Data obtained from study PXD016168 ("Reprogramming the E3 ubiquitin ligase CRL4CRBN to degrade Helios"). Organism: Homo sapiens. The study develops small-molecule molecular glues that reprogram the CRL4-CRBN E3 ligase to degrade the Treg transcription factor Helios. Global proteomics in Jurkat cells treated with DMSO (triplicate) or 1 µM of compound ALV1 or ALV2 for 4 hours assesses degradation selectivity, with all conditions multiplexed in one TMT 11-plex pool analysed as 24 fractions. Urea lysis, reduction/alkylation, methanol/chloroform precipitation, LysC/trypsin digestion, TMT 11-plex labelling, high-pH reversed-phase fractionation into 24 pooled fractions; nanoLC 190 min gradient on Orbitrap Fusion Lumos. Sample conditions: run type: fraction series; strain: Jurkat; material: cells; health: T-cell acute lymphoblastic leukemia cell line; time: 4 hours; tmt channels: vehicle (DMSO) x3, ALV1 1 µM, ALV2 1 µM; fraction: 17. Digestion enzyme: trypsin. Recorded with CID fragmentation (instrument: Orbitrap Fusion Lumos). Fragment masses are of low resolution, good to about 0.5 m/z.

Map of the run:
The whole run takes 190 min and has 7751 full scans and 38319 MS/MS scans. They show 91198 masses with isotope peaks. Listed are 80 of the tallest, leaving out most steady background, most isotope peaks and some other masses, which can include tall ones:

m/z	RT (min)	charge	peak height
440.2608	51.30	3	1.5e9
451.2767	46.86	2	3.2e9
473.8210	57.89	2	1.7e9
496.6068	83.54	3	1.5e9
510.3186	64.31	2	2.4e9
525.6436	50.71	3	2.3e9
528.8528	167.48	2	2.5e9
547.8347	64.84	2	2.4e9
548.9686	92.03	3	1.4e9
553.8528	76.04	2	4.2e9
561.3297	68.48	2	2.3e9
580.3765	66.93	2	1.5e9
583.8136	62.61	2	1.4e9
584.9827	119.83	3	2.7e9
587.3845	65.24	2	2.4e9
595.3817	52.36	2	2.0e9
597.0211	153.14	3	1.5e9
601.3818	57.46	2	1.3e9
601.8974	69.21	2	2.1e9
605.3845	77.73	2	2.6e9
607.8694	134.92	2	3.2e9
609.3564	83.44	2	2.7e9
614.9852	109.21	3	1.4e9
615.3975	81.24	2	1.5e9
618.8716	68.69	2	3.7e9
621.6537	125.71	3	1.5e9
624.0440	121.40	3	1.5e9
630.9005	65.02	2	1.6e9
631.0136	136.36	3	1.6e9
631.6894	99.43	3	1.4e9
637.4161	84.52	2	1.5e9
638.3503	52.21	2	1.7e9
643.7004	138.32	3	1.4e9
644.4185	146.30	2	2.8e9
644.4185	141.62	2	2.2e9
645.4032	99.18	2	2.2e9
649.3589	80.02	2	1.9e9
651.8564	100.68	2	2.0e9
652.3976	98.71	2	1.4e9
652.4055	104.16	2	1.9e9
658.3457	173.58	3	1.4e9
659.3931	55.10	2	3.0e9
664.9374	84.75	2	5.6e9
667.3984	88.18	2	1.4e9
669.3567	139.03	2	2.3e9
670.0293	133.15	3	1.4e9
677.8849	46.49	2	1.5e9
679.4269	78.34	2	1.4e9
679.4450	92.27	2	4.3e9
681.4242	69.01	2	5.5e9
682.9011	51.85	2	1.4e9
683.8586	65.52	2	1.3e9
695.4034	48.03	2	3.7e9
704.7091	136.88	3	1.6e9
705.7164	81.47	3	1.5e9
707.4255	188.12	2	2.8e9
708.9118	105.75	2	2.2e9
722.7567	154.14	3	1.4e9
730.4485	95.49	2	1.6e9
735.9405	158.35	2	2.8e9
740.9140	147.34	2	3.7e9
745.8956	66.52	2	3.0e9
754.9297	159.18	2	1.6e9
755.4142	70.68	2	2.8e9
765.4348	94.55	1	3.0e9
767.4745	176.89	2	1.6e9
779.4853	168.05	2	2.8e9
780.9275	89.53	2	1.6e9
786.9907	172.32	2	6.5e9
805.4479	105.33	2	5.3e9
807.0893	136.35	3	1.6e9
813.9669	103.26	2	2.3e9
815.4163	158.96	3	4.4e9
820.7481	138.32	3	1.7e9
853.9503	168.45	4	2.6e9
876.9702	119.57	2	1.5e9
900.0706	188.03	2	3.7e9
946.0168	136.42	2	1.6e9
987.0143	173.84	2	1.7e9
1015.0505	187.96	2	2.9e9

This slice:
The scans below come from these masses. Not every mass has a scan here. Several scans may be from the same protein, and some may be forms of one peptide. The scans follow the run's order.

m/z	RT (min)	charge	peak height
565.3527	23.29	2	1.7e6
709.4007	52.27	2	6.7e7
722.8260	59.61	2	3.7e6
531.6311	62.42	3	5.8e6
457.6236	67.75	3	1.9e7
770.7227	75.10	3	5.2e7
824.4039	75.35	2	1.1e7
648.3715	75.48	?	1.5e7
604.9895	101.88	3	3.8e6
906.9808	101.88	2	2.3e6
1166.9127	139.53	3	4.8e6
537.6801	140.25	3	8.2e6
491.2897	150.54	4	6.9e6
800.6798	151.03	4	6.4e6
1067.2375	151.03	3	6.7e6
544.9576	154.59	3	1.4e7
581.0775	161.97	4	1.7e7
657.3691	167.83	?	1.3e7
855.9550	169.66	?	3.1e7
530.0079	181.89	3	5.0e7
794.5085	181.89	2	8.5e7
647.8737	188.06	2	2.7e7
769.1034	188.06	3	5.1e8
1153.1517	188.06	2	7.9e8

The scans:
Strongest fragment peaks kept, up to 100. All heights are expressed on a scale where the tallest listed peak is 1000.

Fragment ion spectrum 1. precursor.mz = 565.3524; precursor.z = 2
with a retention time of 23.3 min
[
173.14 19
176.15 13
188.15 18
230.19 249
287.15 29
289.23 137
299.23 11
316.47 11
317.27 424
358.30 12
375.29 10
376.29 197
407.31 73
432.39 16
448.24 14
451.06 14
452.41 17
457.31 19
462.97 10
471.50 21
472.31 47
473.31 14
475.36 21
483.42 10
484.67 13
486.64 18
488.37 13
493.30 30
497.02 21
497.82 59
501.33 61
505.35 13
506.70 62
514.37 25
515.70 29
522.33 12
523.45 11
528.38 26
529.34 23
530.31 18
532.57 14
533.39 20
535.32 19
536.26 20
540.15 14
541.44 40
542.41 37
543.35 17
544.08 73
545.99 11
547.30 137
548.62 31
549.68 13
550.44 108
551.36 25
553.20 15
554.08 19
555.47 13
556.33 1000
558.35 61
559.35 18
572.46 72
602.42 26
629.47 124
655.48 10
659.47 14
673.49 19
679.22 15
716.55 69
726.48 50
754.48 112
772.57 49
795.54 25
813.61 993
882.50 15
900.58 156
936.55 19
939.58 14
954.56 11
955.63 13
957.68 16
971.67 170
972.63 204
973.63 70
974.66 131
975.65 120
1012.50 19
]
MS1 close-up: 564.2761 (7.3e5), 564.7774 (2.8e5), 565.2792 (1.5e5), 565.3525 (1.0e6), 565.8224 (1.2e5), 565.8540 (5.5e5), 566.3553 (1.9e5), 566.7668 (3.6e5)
Marked peaks:
mz,ion
376.29,y1
475.36,y2
572.46,y3
629.47,y4
716.55,y5
813.61,y6
407.31,y6²⁺
317.27,b1
501.33,b3
558.35,b4
754.48,b6
795.54,y6-H2O
289.23,a1
726.48,a6
556.33,p-H2O²⁺
559.35,b4 M+1
Sequence: [TMT6plex]-SPSGPVK[TMT6plex] 99%
Protein: Ashwin (C2orf49, Q9BVC5)

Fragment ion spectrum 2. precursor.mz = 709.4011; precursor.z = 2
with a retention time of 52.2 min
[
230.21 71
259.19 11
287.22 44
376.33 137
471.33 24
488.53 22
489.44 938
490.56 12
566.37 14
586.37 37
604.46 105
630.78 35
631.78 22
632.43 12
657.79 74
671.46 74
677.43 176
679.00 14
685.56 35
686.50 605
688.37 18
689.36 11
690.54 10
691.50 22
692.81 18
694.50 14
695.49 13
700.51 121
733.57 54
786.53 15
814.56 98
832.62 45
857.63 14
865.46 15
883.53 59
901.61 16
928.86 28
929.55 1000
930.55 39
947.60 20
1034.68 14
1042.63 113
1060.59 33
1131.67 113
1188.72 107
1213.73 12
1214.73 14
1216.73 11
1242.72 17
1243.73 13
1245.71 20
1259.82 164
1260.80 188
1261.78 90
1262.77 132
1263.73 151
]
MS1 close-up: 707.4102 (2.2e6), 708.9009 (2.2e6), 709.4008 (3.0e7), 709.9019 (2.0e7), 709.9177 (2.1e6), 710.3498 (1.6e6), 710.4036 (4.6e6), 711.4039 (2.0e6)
Marked peaks:
mz,ion
376.33,y1
489.44,y2
604.46,y3
733.57,y4
832.62,y5
947.60,y6
1131.67,y8
287.22,b1
471.33,b3
586.37,b4
685.56,b5
929.55,b7
1042.63,b8
814.56,b6 or y5-H2O
700.51,p-H2O²⁺
490.56,y2 M+1
Sequence: [TMT6plex]-GPSS[Formyl]VEDIK[TMT6plex] 85%; or [TMT6plex]-GPS[Formyl]SVEDIK[TMT6plex] 5%
These differ only in where the modification sits.
Protein: Nucleophosmin (NPM1, P06748)

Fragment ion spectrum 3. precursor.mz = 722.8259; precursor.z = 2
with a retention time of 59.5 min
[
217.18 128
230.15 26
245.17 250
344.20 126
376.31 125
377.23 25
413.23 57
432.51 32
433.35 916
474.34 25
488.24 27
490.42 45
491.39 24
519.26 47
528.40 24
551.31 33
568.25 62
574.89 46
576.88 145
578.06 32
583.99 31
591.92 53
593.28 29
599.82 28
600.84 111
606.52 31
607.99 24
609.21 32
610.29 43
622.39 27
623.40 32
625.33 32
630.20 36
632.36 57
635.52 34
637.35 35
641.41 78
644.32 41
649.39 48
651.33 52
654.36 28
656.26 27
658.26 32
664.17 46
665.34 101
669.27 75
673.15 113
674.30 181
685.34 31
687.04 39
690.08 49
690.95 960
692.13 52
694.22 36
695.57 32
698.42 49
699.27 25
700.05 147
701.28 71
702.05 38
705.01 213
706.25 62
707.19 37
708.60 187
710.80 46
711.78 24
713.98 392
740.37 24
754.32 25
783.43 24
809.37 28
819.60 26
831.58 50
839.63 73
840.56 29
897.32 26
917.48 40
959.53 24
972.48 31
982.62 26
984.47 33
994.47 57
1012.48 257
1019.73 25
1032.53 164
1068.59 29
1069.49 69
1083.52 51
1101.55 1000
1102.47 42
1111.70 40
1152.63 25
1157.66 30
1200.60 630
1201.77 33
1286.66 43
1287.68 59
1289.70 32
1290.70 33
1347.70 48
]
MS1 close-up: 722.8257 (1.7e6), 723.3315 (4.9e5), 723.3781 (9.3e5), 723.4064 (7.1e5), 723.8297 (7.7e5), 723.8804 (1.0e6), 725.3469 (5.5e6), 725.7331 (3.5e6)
Marked peaks: -
Sequence: no peptide assigned

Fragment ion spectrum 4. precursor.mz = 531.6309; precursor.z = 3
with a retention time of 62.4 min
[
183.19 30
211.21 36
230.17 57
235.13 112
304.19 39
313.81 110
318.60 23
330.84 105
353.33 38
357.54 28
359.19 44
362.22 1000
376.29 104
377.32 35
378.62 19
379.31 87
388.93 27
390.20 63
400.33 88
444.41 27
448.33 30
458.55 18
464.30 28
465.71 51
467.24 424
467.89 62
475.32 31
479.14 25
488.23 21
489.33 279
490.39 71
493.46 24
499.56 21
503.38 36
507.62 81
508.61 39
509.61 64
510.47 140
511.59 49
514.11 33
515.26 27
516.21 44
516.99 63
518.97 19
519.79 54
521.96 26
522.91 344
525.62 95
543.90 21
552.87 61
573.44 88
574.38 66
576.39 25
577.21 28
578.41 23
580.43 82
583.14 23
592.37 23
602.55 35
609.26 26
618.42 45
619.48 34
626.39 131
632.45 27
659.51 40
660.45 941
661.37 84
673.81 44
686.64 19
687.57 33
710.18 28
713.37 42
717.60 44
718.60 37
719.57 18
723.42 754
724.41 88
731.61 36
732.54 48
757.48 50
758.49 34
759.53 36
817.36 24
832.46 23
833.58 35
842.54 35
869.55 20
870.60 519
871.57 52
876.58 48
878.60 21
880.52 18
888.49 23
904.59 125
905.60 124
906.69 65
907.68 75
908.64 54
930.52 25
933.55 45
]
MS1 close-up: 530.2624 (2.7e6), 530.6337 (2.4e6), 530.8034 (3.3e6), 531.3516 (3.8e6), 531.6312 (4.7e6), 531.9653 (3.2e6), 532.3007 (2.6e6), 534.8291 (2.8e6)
Marked peaks:
mz,ion
390.20,y3
489.33,y4
626.39,y5
313.81,y5²⁺
723.42,y6
362.22,y6²⁺
933.55,y8
467.24,y8²⁺
400.33,b2
660.45,b4
330.84,b4²⁺
757.48,b5
379.31,b5²⁺
870.60,b6
522.91,y9-H2O²⁺
503.38,a3
525.62,p-H2O³⁺
490.39,y4 M+1
661.37,b4 M+1
724.41,y6 M+1
871.57,b6 M+1
Sequence: [TMT6plex]-GIMEPLPHVNTR 99%
Protein: Transcription factor HIVEP2 (HIVEP2, P31629)

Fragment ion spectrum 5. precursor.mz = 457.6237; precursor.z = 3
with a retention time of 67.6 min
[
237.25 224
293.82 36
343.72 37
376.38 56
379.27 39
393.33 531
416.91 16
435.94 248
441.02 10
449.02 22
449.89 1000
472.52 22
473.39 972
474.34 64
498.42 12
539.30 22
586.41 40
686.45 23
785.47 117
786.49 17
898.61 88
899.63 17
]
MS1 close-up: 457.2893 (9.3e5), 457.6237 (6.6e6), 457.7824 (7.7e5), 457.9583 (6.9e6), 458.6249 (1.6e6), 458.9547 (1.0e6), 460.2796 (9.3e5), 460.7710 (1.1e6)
Marked peaks:
mz,ion
376.38,y1
473.39,y2
237.25,y2²⁺
586.41,y3
293.82,y3²⁺
539.30,b3
686.45,b4
343.72,b4²⁺
785.47,b5
393.33,b5²⁺
898.61,b6
449.89,b6²⁺
474.34,y2 M+1
786.49,b5 M+1
899.63,b6 M+1
Sequence: [TMT6plex]-HTAFVIPK[TMT6plex] 99%
Protein: Small ribosomal subunit protein uS9m (MRPS9, P82933)

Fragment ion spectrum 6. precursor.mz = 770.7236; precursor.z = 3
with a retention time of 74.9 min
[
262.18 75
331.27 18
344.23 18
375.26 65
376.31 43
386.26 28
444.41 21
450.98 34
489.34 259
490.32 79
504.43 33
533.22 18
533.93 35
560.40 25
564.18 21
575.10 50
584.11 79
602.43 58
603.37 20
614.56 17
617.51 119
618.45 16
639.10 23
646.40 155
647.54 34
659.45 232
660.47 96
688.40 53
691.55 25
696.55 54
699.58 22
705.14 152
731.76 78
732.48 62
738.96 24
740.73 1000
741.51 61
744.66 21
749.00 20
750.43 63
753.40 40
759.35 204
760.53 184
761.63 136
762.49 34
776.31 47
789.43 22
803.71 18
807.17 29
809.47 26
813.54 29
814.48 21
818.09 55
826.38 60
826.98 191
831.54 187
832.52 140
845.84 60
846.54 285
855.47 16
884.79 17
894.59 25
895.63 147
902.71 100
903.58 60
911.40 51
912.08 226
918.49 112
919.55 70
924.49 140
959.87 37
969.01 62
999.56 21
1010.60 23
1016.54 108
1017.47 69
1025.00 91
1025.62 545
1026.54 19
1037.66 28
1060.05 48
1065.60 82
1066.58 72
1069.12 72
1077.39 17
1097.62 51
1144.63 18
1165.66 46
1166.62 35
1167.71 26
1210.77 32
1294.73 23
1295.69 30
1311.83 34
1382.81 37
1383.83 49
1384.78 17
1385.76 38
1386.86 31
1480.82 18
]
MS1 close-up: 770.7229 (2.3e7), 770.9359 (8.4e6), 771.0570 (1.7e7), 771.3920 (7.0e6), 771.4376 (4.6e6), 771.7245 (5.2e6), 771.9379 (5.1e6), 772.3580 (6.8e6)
Marked peaks:
mz,ion
262.18,y2
375.26,y3
489.34,y4
602.43,y5
659.45,y6
760.53,y7
831.54,y8
1016.54,y10
1144.63,y11
560.40,b3
688.40,b4
789.43,b5
918.49,b6
1065.60,b7
1294.73,b9
705.14,b10²⁺
740.73,b11²⁺
1025.00,b17²⁺
813.54,y8-H2O
999.56,y10-NH3
902.71,y9 or b15-H2O²⁺
490.32,y4 M+1
603.37,y5 M+1
660.47,y6 M+1
919.55,b6 M+1
1017.47,y10 M+1
Sequence: [TMT6plex]-DSQQTEFTQNAATGLNISR 99%
Protein: NEDD4-binding protein 1 (N4BP1, O75113)

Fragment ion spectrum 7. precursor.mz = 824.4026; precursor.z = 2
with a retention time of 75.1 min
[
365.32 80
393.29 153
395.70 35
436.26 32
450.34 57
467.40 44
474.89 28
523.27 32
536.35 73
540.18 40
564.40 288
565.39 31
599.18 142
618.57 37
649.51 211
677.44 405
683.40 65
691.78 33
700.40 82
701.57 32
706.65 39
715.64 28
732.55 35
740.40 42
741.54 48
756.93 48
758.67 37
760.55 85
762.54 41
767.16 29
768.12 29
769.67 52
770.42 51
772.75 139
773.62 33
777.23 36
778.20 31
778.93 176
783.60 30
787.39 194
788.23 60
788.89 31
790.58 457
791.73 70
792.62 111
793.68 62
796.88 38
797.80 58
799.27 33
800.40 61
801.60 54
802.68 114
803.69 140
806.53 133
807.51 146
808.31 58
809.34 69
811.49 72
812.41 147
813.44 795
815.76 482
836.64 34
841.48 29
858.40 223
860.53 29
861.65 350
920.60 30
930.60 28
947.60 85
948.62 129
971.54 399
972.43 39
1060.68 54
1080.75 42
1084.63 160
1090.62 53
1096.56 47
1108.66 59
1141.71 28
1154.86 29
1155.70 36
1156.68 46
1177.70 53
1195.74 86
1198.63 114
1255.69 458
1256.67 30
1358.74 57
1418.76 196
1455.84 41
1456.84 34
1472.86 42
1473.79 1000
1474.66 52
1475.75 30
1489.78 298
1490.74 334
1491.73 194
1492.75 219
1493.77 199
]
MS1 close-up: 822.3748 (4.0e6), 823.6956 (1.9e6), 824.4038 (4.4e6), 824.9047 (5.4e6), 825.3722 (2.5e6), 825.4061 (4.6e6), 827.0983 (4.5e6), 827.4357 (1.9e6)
Marked peaks:
mz,ion
700.40,y5
787.39,y6
858.40,y7
971.54,y8
1084.63,y9
1198.63,y10
1255.69,y11
393.29,b1
450.34,b2
564.40,b3
677.44,b4
790.58,b5
861.65,b6
948.62,b7
1108.66,b8
1195.74,b9
1358.74,b10
1473.79,b11
436.26,y3-NH3
523.27,y4-NH3
683.40,y5-NH3
770.42,y6-NH3
841.48,y7-NH3
930.60,b7-H2O
1090.62,b8-H2O
1177.70,b9-H2O
1455.84,b11-H2O
365.32,a1
536.35,a3
649.51,a4
762.54,a5
920.60,a7
815.76,p-H2O²⁺
565.39,b3 M+1
701.57,y5 M+1
788.23,y6 M+1
791.73,b5 M+1
972.43,y8 M+1
1256.67,y11 M+1
1474.66,b11 M+1
Sequence: [TMT6plex]-YGNILASC[Carbamidomethyl]SYDR 99%
Protein: Protein SEC13 homolog (SEC13, P55735)

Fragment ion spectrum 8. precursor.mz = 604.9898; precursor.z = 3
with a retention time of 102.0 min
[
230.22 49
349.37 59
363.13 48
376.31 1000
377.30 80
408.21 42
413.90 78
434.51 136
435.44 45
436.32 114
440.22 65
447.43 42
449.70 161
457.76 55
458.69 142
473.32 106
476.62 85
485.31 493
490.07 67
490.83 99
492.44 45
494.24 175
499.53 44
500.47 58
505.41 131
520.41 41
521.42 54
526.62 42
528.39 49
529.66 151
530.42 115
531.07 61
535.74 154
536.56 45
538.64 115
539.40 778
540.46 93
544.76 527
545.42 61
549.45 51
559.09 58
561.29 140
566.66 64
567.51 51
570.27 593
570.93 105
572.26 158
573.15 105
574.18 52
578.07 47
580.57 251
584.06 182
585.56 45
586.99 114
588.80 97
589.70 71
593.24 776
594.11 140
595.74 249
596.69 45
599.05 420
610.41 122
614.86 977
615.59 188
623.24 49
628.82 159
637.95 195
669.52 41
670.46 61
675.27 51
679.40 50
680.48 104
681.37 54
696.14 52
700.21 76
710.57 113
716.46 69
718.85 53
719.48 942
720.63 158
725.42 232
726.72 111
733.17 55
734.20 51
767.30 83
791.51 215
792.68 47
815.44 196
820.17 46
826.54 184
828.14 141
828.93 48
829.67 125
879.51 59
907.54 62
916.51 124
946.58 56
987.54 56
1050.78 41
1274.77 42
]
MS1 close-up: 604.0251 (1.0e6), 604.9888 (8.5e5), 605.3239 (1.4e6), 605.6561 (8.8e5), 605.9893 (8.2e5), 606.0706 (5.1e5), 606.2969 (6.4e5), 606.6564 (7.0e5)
Marked peaks:
mz,ion
376.31,y1
539.40,y2
610.41,y3
725.42,y4
826.54,y5
549.45,y8²⁺
473.32,b2
716.46,b4
815.44,b5
916.51,b6
458.69,b6²⁺
987.54,b7
494.24,b7²⁺
544.76,b8²⁺
1274.77,b10
637.95,b10²⁺
719.48,b11²⁺
879.51,y6-H2O
490.83,y7-H2O²⁺
485.31,b7-H2O²⁺
593.24,b9-H2O²⁺
628.82,b10-H2O²⁺
710.57,b11-H2O²⁺
449.70,y6²⁺ or b6-H2O²⁺
599.05,p-H2O³⁺
377.30,y1 M+1
540.46,y2 M+1
Sequence: [TMT6plex]-GWQDVTATS[Formyl]AYK[TMT6plex] 85%
Protein: Tumor protein D52 (TPD52, P55327)

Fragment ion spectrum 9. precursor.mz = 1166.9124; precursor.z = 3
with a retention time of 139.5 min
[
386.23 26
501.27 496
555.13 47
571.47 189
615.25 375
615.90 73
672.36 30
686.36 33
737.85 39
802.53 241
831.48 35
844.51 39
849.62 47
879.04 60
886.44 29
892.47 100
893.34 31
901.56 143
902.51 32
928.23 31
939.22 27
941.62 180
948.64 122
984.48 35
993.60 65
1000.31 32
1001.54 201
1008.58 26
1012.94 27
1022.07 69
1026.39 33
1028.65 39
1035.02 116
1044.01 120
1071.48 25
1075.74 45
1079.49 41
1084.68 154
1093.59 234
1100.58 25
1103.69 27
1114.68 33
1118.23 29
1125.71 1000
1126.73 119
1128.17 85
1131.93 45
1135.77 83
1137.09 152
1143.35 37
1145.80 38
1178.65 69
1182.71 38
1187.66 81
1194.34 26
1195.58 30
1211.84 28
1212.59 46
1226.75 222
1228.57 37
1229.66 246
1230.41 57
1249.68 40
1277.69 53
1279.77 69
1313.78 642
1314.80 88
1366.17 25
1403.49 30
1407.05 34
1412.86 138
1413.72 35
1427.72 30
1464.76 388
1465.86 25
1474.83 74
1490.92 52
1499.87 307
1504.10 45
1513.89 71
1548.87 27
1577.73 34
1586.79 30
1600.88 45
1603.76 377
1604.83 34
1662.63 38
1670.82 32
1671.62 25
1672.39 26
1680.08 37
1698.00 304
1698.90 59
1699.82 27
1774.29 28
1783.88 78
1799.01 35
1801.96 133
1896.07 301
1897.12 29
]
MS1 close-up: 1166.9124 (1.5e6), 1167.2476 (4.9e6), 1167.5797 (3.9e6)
Marked peaks:
mz,ion
571.47,y5
844.51,y8
941.62,y9
1028.65,y10
1125.71,y11
1226.75,y12
1313.78,y13
1412.86,y14
1513.89,y15
1600.88,y16
1698.00,y17
849.62,y17²⁺
1799.01,y18
1896.07,y19
948.64,y19²⁺
1135.77,y23²⁺
1249.68,y25²⁺
1499.87,y30²⁺
886.44,b6
1001.54,b7
1114.68,b8
1229.66,b9
615.25,b9²⁺
672.36,b11²⁺
1474.83,b12
1603.76,b13
802.53,b13²⁺
1801.96,b15
901.56,b15²⁺
993.60,b17²⁺
1044.01,b18²⁺
1093.59,b19²⁺
1137.09,b20²⁺
1187.66,b21²⁺
1279.77,b23²⁺
1464.76,b27²⁺
1577.73,b29²⁺
1212.59,b9-NH3
1586.79,b13-NH3
1783.88,b15-H2O
892.47,b15-H2O²⁺
1035.02,b18-H2O²⁺
1084.68,b19-H2O²⁺
1128.17,b20-H2O²⁺
501.27,b2 or b7²⁺
1126.73,y11 M+1
1314.80,y13 M+1
1413.72,y14 M+1
1604.83,b13 M+1
1698.90,y17 M+1
1897.12,y19 M+1
Sequence: [TMT6plex]-RDPSSNDIN[Deamidated]GGMEPTPSTVSTPSPSADLLGLR 98%
Protein: AP-2 complex subunit alpha-1 (AP2A1, O95782)

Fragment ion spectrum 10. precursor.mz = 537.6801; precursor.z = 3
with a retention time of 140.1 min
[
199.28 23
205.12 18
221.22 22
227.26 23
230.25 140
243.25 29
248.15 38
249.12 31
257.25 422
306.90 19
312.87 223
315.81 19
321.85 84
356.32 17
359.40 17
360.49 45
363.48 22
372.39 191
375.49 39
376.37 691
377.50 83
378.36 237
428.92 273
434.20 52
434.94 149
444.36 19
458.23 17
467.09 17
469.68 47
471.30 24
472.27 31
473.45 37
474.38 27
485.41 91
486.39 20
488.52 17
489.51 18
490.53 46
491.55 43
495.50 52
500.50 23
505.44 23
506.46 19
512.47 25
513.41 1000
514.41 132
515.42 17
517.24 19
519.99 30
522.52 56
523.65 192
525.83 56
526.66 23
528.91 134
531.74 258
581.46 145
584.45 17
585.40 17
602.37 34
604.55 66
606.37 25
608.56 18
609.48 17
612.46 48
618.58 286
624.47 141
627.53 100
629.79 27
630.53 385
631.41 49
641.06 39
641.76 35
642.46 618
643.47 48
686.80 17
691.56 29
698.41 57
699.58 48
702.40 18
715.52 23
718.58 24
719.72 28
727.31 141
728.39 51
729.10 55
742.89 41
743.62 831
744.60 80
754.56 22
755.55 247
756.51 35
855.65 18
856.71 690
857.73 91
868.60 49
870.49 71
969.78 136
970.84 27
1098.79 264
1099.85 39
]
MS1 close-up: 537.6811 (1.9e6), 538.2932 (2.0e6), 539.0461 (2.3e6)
Marked peaks:
mz,ion
376.37,y1
513.41,y2
257.25,y2²⁺
642.46,y3
321.85,y3²⁺
755.55,y4
378.36,y4²⁺
868.60,y5
434.94,y5²⁺
641.06,y9²⁺
630.53,b4
743.62,b5
372.39,b5²⁺
856.71,b6
428.92,b6²⁺
969.78,b7
485.41,b7²⁺
1098.79,b8
618.58,b9²⁺
624.47,y3-H2O
612.46,b4-H2O
531.74,p-H2O³⁺
377.50,y1 M+1
514.41,y2 M+1
631.41,b4 M+1
643.47,y3 M+1
744.60,b5 M+1
756.51,y4 M+1
857.73,b6 M+1
970.84,b7 M+1
1099.85,b8 M+1
Sequence: [TMT6plex]-TLSVLLLEHK[TMT6plex] 99%
Protein: Zinc finger and BTB domain-containing protein 40 (ZBTB40, Q9NUA8)

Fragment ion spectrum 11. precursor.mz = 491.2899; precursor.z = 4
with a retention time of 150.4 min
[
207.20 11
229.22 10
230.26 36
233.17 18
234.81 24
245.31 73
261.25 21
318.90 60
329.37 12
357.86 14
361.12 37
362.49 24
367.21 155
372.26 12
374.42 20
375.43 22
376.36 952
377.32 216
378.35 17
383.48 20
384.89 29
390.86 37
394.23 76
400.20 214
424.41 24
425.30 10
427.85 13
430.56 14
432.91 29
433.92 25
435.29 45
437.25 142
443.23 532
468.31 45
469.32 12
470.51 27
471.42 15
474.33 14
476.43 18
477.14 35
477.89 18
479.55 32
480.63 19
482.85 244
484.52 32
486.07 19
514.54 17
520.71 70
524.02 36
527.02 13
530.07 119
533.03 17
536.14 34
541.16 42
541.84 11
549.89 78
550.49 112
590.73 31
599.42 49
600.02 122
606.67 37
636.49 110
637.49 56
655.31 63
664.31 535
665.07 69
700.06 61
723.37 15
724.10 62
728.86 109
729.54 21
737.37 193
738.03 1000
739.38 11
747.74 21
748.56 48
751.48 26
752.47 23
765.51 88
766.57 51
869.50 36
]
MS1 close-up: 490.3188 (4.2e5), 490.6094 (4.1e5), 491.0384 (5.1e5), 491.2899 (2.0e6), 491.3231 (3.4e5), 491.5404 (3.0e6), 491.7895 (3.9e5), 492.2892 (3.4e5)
Marked peaks:
mz,ion
376.36,y1
636.49,y3
765.51,y4
468.31,b2
751.48,b4
599.42,b8²⁺
400.20,b8³⁺
664.31,b9²⁺
443.23,b9³⁺
737.37,b10²⁺
530.07,b11³⁺
367.21,b1 or b7³⁺
728.86,b10-H2O²⁺ or b10-NH3²⁺
377.32,y1 M+1
469.32,b2 M+1
637.49,y3 M+1
766.57,y4 M+1
Sequence: [TMT6plex]-HTPWPHIVEFLK[TMT6plex] 99%
Protein: tRNA (carboxymethyluridine(34)-5-O)-methyltransferase ALKBH8 (ALKBH8, Q96BT7)

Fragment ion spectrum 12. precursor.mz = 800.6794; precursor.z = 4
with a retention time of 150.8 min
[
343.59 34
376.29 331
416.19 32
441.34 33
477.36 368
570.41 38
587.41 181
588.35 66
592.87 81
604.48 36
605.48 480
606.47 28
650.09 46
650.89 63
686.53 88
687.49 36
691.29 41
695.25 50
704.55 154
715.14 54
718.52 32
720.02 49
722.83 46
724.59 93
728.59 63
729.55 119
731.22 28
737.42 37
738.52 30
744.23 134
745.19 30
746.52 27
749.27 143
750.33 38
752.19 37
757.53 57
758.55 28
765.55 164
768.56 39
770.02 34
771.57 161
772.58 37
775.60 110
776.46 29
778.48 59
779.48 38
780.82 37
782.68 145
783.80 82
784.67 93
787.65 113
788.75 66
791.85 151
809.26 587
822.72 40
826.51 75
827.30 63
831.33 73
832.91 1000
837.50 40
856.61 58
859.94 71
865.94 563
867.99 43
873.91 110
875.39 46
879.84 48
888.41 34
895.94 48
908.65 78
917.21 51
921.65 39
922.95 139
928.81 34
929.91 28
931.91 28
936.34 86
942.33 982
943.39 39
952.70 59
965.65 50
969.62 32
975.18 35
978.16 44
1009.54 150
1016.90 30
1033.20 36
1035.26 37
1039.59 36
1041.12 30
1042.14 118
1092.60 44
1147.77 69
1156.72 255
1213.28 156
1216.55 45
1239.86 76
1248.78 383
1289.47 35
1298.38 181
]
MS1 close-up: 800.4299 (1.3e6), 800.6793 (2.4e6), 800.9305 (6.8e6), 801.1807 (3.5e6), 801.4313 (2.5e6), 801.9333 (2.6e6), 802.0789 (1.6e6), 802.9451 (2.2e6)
Marked peaks:
mz,ion
376.29,y1
477.36,y2
605.48,y3
704.55,y4
775.60,y5
416.19,b4
691.29,b6
1039.59,b9
1042.14,b19²⁺
1156.72,b21²⁺
1213.28,b22²⁺
1248.78,b23²⁺
1298.38,b24²⁺
587.41,y3-H2O
686.53,y4-H2O
588.35,y3-H2O M+1
606.47,y3 M+1
776.46,y5 M+1
Sequence: TSVQFQNFSPTVVHPGDLQTQLAVQTK[TMT6plex] 99%
Protein: AP-2 complex subunit alpha-1 (AP2A1, O95782)

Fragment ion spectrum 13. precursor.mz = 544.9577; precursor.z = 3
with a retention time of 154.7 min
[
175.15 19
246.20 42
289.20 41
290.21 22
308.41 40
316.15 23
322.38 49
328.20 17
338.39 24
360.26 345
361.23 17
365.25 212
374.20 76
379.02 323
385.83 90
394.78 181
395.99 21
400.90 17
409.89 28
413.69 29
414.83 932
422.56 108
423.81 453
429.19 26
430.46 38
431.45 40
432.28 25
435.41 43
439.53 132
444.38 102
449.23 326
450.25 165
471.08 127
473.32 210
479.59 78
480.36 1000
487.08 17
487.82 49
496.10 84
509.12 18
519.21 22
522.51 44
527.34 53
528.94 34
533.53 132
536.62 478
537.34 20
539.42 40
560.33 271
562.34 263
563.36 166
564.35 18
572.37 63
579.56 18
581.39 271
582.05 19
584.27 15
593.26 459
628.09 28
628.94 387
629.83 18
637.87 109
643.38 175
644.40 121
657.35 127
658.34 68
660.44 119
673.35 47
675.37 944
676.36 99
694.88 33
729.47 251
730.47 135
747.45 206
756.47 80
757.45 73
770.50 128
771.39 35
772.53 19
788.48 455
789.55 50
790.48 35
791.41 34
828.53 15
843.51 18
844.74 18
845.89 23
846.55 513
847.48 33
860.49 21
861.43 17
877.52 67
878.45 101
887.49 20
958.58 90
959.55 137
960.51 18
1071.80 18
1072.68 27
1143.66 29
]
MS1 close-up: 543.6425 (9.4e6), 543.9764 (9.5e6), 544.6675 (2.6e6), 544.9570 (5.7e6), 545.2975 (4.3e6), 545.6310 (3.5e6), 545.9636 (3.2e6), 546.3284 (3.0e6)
Marked peaks:
mz,ion
289.20,y2
449.23,y3
562.34,y4
675.37,y5
338.39,y5²⁺
877.52,y7
439.53,y7²⁺
496.10,y8²⁺
429.19,b2
643.38,b4
756.47,b5
379.02,b5²⁺
843.51,b6
422.56,b6²⁺
958.58,b7
536.62,b8²⁺
593.26,b9²⁺
657.35,y5-H2O
676.36,y5 M+1
Sequence: [TMT6plex]-AQDVISDLLC[Carbamidomethyl]NR 99%
Protein: DNA polymerase delta catalytic subunit (POLD1, P28340)

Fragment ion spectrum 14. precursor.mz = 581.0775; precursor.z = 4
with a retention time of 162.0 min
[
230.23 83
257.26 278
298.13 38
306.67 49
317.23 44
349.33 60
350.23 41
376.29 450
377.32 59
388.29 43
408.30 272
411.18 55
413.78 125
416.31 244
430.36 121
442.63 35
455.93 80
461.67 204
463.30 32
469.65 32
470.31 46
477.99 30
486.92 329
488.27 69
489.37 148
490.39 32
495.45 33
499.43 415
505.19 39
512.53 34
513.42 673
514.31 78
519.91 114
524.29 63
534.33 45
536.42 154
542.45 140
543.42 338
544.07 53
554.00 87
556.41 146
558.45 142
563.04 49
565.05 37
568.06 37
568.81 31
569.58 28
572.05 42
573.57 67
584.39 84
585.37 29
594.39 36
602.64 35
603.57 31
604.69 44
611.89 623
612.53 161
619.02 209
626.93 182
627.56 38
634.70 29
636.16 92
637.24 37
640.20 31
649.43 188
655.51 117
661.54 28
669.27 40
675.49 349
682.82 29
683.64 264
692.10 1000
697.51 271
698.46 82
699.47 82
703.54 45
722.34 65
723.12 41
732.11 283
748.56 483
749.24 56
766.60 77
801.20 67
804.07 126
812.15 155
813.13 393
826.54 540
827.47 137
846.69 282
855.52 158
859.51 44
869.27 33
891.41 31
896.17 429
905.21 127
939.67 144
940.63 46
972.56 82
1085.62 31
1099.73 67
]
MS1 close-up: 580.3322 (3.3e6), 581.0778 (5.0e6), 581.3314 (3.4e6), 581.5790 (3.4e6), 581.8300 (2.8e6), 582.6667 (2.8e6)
Marked peaks:
mz,ion
376.29,y1
612.53,y3
699.47,y4
859.51,y5
430.36,y5²⁺
972.56,y6
486.92,y6²⁺
1085.62,y7
543.42,y7²⁺
611.89,y8²⁺
408.30,y8³⁺
692.10,y9²⁺
748.56,y10²⁺
499.43,y10³⁺
813.13,y11²⁺
636.16,y14³⁺
317.23,b1
416.31,b2
584.39,b4
697.51,b5
826.54,b6
939.67,b7
1099.73,b8
619.02,b9²⁺
675.49,b10²⁺
732.11,b11²⁺
812.15,b12²⁺
855.52,b13²⁺
649.43,b15³⁺
846.69,b13-H2O²⁺
388.29,a2
556.41,a4
257.26,y2²⁺ or b3²⁺
513.42,y2 or b3
896.17,b14-H2O²⁺ or y13-H2O²⁺
905.21,y13²⁺ or b14²⁺
377.32,y1 M+1
585.37,b4 M+1
698.46,b5 M+1
827.47,b6 M+1
940.63,b7 M+1
Sequence: [TMT6plex]-SVPAIEIC[Carbamidomethyl]HLLC[Carbamidomethyl]SVHK[TMT6plex] 99%
Protein: Zinc finger and BTB domain-containing protein 40 (ZBTB40, Q9NUA8)

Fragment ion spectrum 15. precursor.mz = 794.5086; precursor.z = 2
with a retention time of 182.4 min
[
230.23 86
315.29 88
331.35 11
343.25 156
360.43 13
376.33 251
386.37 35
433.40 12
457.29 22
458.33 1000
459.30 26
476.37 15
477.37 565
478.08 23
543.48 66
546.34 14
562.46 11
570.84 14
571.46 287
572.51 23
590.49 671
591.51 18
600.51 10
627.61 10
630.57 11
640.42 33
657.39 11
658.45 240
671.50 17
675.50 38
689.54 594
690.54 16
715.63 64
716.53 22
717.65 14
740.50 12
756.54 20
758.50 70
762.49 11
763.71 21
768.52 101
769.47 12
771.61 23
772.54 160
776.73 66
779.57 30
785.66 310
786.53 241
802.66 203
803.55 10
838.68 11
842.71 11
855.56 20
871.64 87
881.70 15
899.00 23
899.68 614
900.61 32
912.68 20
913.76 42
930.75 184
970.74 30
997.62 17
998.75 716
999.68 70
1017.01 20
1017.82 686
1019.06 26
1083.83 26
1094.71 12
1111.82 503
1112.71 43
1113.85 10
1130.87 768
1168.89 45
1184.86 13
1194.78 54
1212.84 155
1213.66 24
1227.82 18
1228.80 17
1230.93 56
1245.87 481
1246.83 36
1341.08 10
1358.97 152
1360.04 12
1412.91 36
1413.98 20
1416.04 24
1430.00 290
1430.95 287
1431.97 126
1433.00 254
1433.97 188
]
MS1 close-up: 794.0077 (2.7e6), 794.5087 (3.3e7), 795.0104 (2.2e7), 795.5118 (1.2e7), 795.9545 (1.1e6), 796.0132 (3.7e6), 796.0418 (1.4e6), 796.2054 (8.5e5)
Marked peaks:
mz,ion
376.33,y1
477.37,y2
590.49,y3
689.54,y4
802.66,y5
930.75,y6
1017.82,y7
1130.87,y8
1245.87,y9
343.25,b1
458.33,b2
571.46,b3
658.45,b4
899.68,b6
998.75,b7
1111.82,b8
1212.84,b9
913.76,y6-NH3
640.42,b4-H2O
768.52,b5-H2O
1194.78,b9-H2O
315.29,a1
543.48,a3
758.50,a5
871.64,a6
970.74,a7
1083.83,a8
785.66,p-H2O²⁺
459.30,b2 M+1
591.51,y3 M+1
690.54,y4 M+1
803.55,y5 M+1
900.61,b6 M+1
1112.71,b8 M+1
1213.66,b9 M+1
1246.83,y9 M+1
Sequence: [TMT6plex]-IDISQLVITK[TMT6plex] 99%
Protein: DNA polymerase delta catalytic subunit (POLD1, P28340)

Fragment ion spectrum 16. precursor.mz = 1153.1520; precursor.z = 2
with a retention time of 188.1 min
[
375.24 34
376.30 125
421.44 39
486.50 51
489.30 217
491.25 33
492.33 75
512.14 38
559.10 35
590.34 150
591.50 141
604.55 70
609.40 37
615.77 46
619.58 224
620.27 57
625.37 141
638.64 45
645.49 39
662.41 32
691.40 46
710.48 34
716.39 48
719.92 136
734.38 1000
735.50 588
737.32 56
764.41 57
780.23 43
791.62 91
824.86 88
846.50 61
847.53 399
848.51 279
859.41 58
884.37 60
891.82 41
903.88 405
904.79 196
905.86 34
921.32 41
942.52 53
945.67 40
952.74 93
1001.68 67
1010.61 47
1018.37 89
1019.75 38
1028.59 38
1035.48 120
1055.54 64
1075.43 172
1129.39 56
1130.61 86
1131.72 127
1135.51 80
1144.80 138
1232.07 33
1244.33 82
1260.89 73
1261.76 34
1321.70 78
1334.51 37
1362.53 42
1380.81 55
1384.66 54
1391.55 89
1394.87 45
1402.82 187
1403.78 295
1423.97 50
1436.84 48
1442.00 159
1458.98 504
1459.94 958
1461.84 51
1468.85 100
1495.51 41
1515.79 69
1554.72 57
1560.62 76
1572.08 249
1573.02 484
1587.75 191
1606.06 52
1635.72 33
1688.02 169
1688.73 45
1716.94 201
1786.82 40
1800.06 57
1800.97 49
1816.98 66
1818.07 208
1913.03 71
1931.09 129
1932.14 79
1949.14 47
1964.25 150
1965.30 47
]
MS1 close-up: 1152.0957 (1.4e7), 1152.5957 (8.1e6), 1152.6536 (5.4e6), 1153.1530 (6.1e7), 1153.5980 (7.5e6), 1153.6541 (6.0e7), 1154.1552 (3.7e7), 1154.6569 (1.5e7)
Marked peaks:
mz,ion
376.30,y1
489.30,y2
590.34,y3
903.88,y6
1260.89,y9
1458.98,y11
1572.08,y12
619.58,b3
734.38,b4
847.53,b5
1402.82,b10
1515.79,b11
1816.98,b14
1001.68,y7-NH3
1442.00,y11-NH3
716.39,b4-H2O
1384.66,b10-H2O
1688.02,a13
1130.61,y8-NH3 or a8
735.50,b4 M+1
848.51,b5 M+1
904.79,y6 M+1
1261.76,y9 M+1
Sequence: [TMT6plex]-IFEDIPTLEDLAETLK[TMT6plex] 99%
Protein: Gamma-interferon-inducible protein 16 (IFI16, Q16666)

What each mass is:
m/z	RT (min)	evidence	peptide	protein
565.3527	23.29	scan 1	[TMT6plex]-SPSGPVK[TMT6plex]	C2orf49
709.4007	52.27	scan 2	[TMT6plex]-GPSS[Formyl]VEDIK[TMT6plex] (site uncertain)	NPM1
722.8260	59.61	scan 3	not assigned	-
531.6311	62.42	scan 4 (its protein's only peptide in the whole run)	[TMT6plex]-GIMEPLPHVNTR	HIVEP2 (rests on one peptide)
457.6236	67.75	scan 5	[TMT6plex]-HTAFVIPK[TMT6plex]	MRPS9
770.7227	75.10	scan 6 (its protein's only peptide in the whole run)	[TMT6plex]-DSQQTEFTQNAATGLNISR	N4BP1 (rests on one peptide)
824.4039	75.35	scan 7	[TMT6plex]-YGNILASC[Carbamidomethyl]SYDR	SEC13
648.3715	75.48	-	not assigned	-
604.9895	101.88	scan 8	[TMT6plex]-GWQDVTATS[Formyl]AYK[TMT6plex]	TPD52
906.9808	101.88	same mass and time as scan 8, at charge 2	[TMT6plex]-GWQDVTATS[Formyl]AYK[TMT6plex]	TPD52
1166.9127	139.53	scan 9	[TMT6plex]-RDPSSNDIN[Deamidated]GGMEPTPSTVSTPSPSADLLGLR	AP2A1
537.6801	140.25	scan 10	[TMT6plex]-TLSVLLLEHK[TMT6plex]	ZBTB40
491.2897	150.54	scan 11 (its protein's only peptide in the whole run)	[TMT6plex]-HTPWPHIVEFLK[TMT6plex]	ALKBH8 (rests on one peptide)
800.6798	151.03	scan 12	TSVQFQNFSPTVVHPGDLQTQLAVQTK[TMT6plex]	AP2A1
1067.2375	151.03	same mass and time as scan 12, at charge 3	TSVQFQNFSPTVVHPGDLQTQLAVQTK[TMT6plex]	AP2A1
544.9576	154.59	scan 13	[TMT6plex]-AQDVISDLLC[Carbamidomethyl]NR	POLD1
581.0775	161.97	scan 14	[TMT6plex]-SVPAIEIC[Carbamidomethyl]HLLC[Carbamidomethyl]SVHK[TMT6plex]	ZBTB40
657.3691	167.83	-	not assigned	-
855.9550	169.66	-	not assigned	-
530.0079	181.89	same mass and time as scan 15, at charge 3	[TMT6plex]-IDISQLVITK[TMT6plex]	POLD1
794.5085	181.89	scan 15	[TMT6plex]-IDISQLVITK[TMT6plex]	POLD1
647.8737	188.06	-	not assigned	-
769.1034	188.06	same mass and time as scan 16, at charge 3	[TMT6plex]-IFEDIPTLEDLAETLK[TMT6plex]	IFI16
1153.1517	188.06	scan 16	[TMT6plex]-IFEDIPTLEDLAETLK[TMT6plex]	IFI16

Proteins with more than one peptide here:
- Scans 9 and 12: 2 peptides of AP-2 complex subunit alpha-1 (AP2A1, O95782). These scans cover residues 633-664 and 784-810 of its 977 residues.
- Scans 10 and 14: 2 peptides of Zinc finger and BTB domain-containing protein 40 (ZBTB40, Q9NUA8). These scans cover residues 349-358 and 637-652 of its 1239 residues.
- Scans 13 and 15: 2 peptides of DNA polymerase delta catalytic subunit (POLD1, P28340). These scans cover residues 864-885 of its 1107 residues.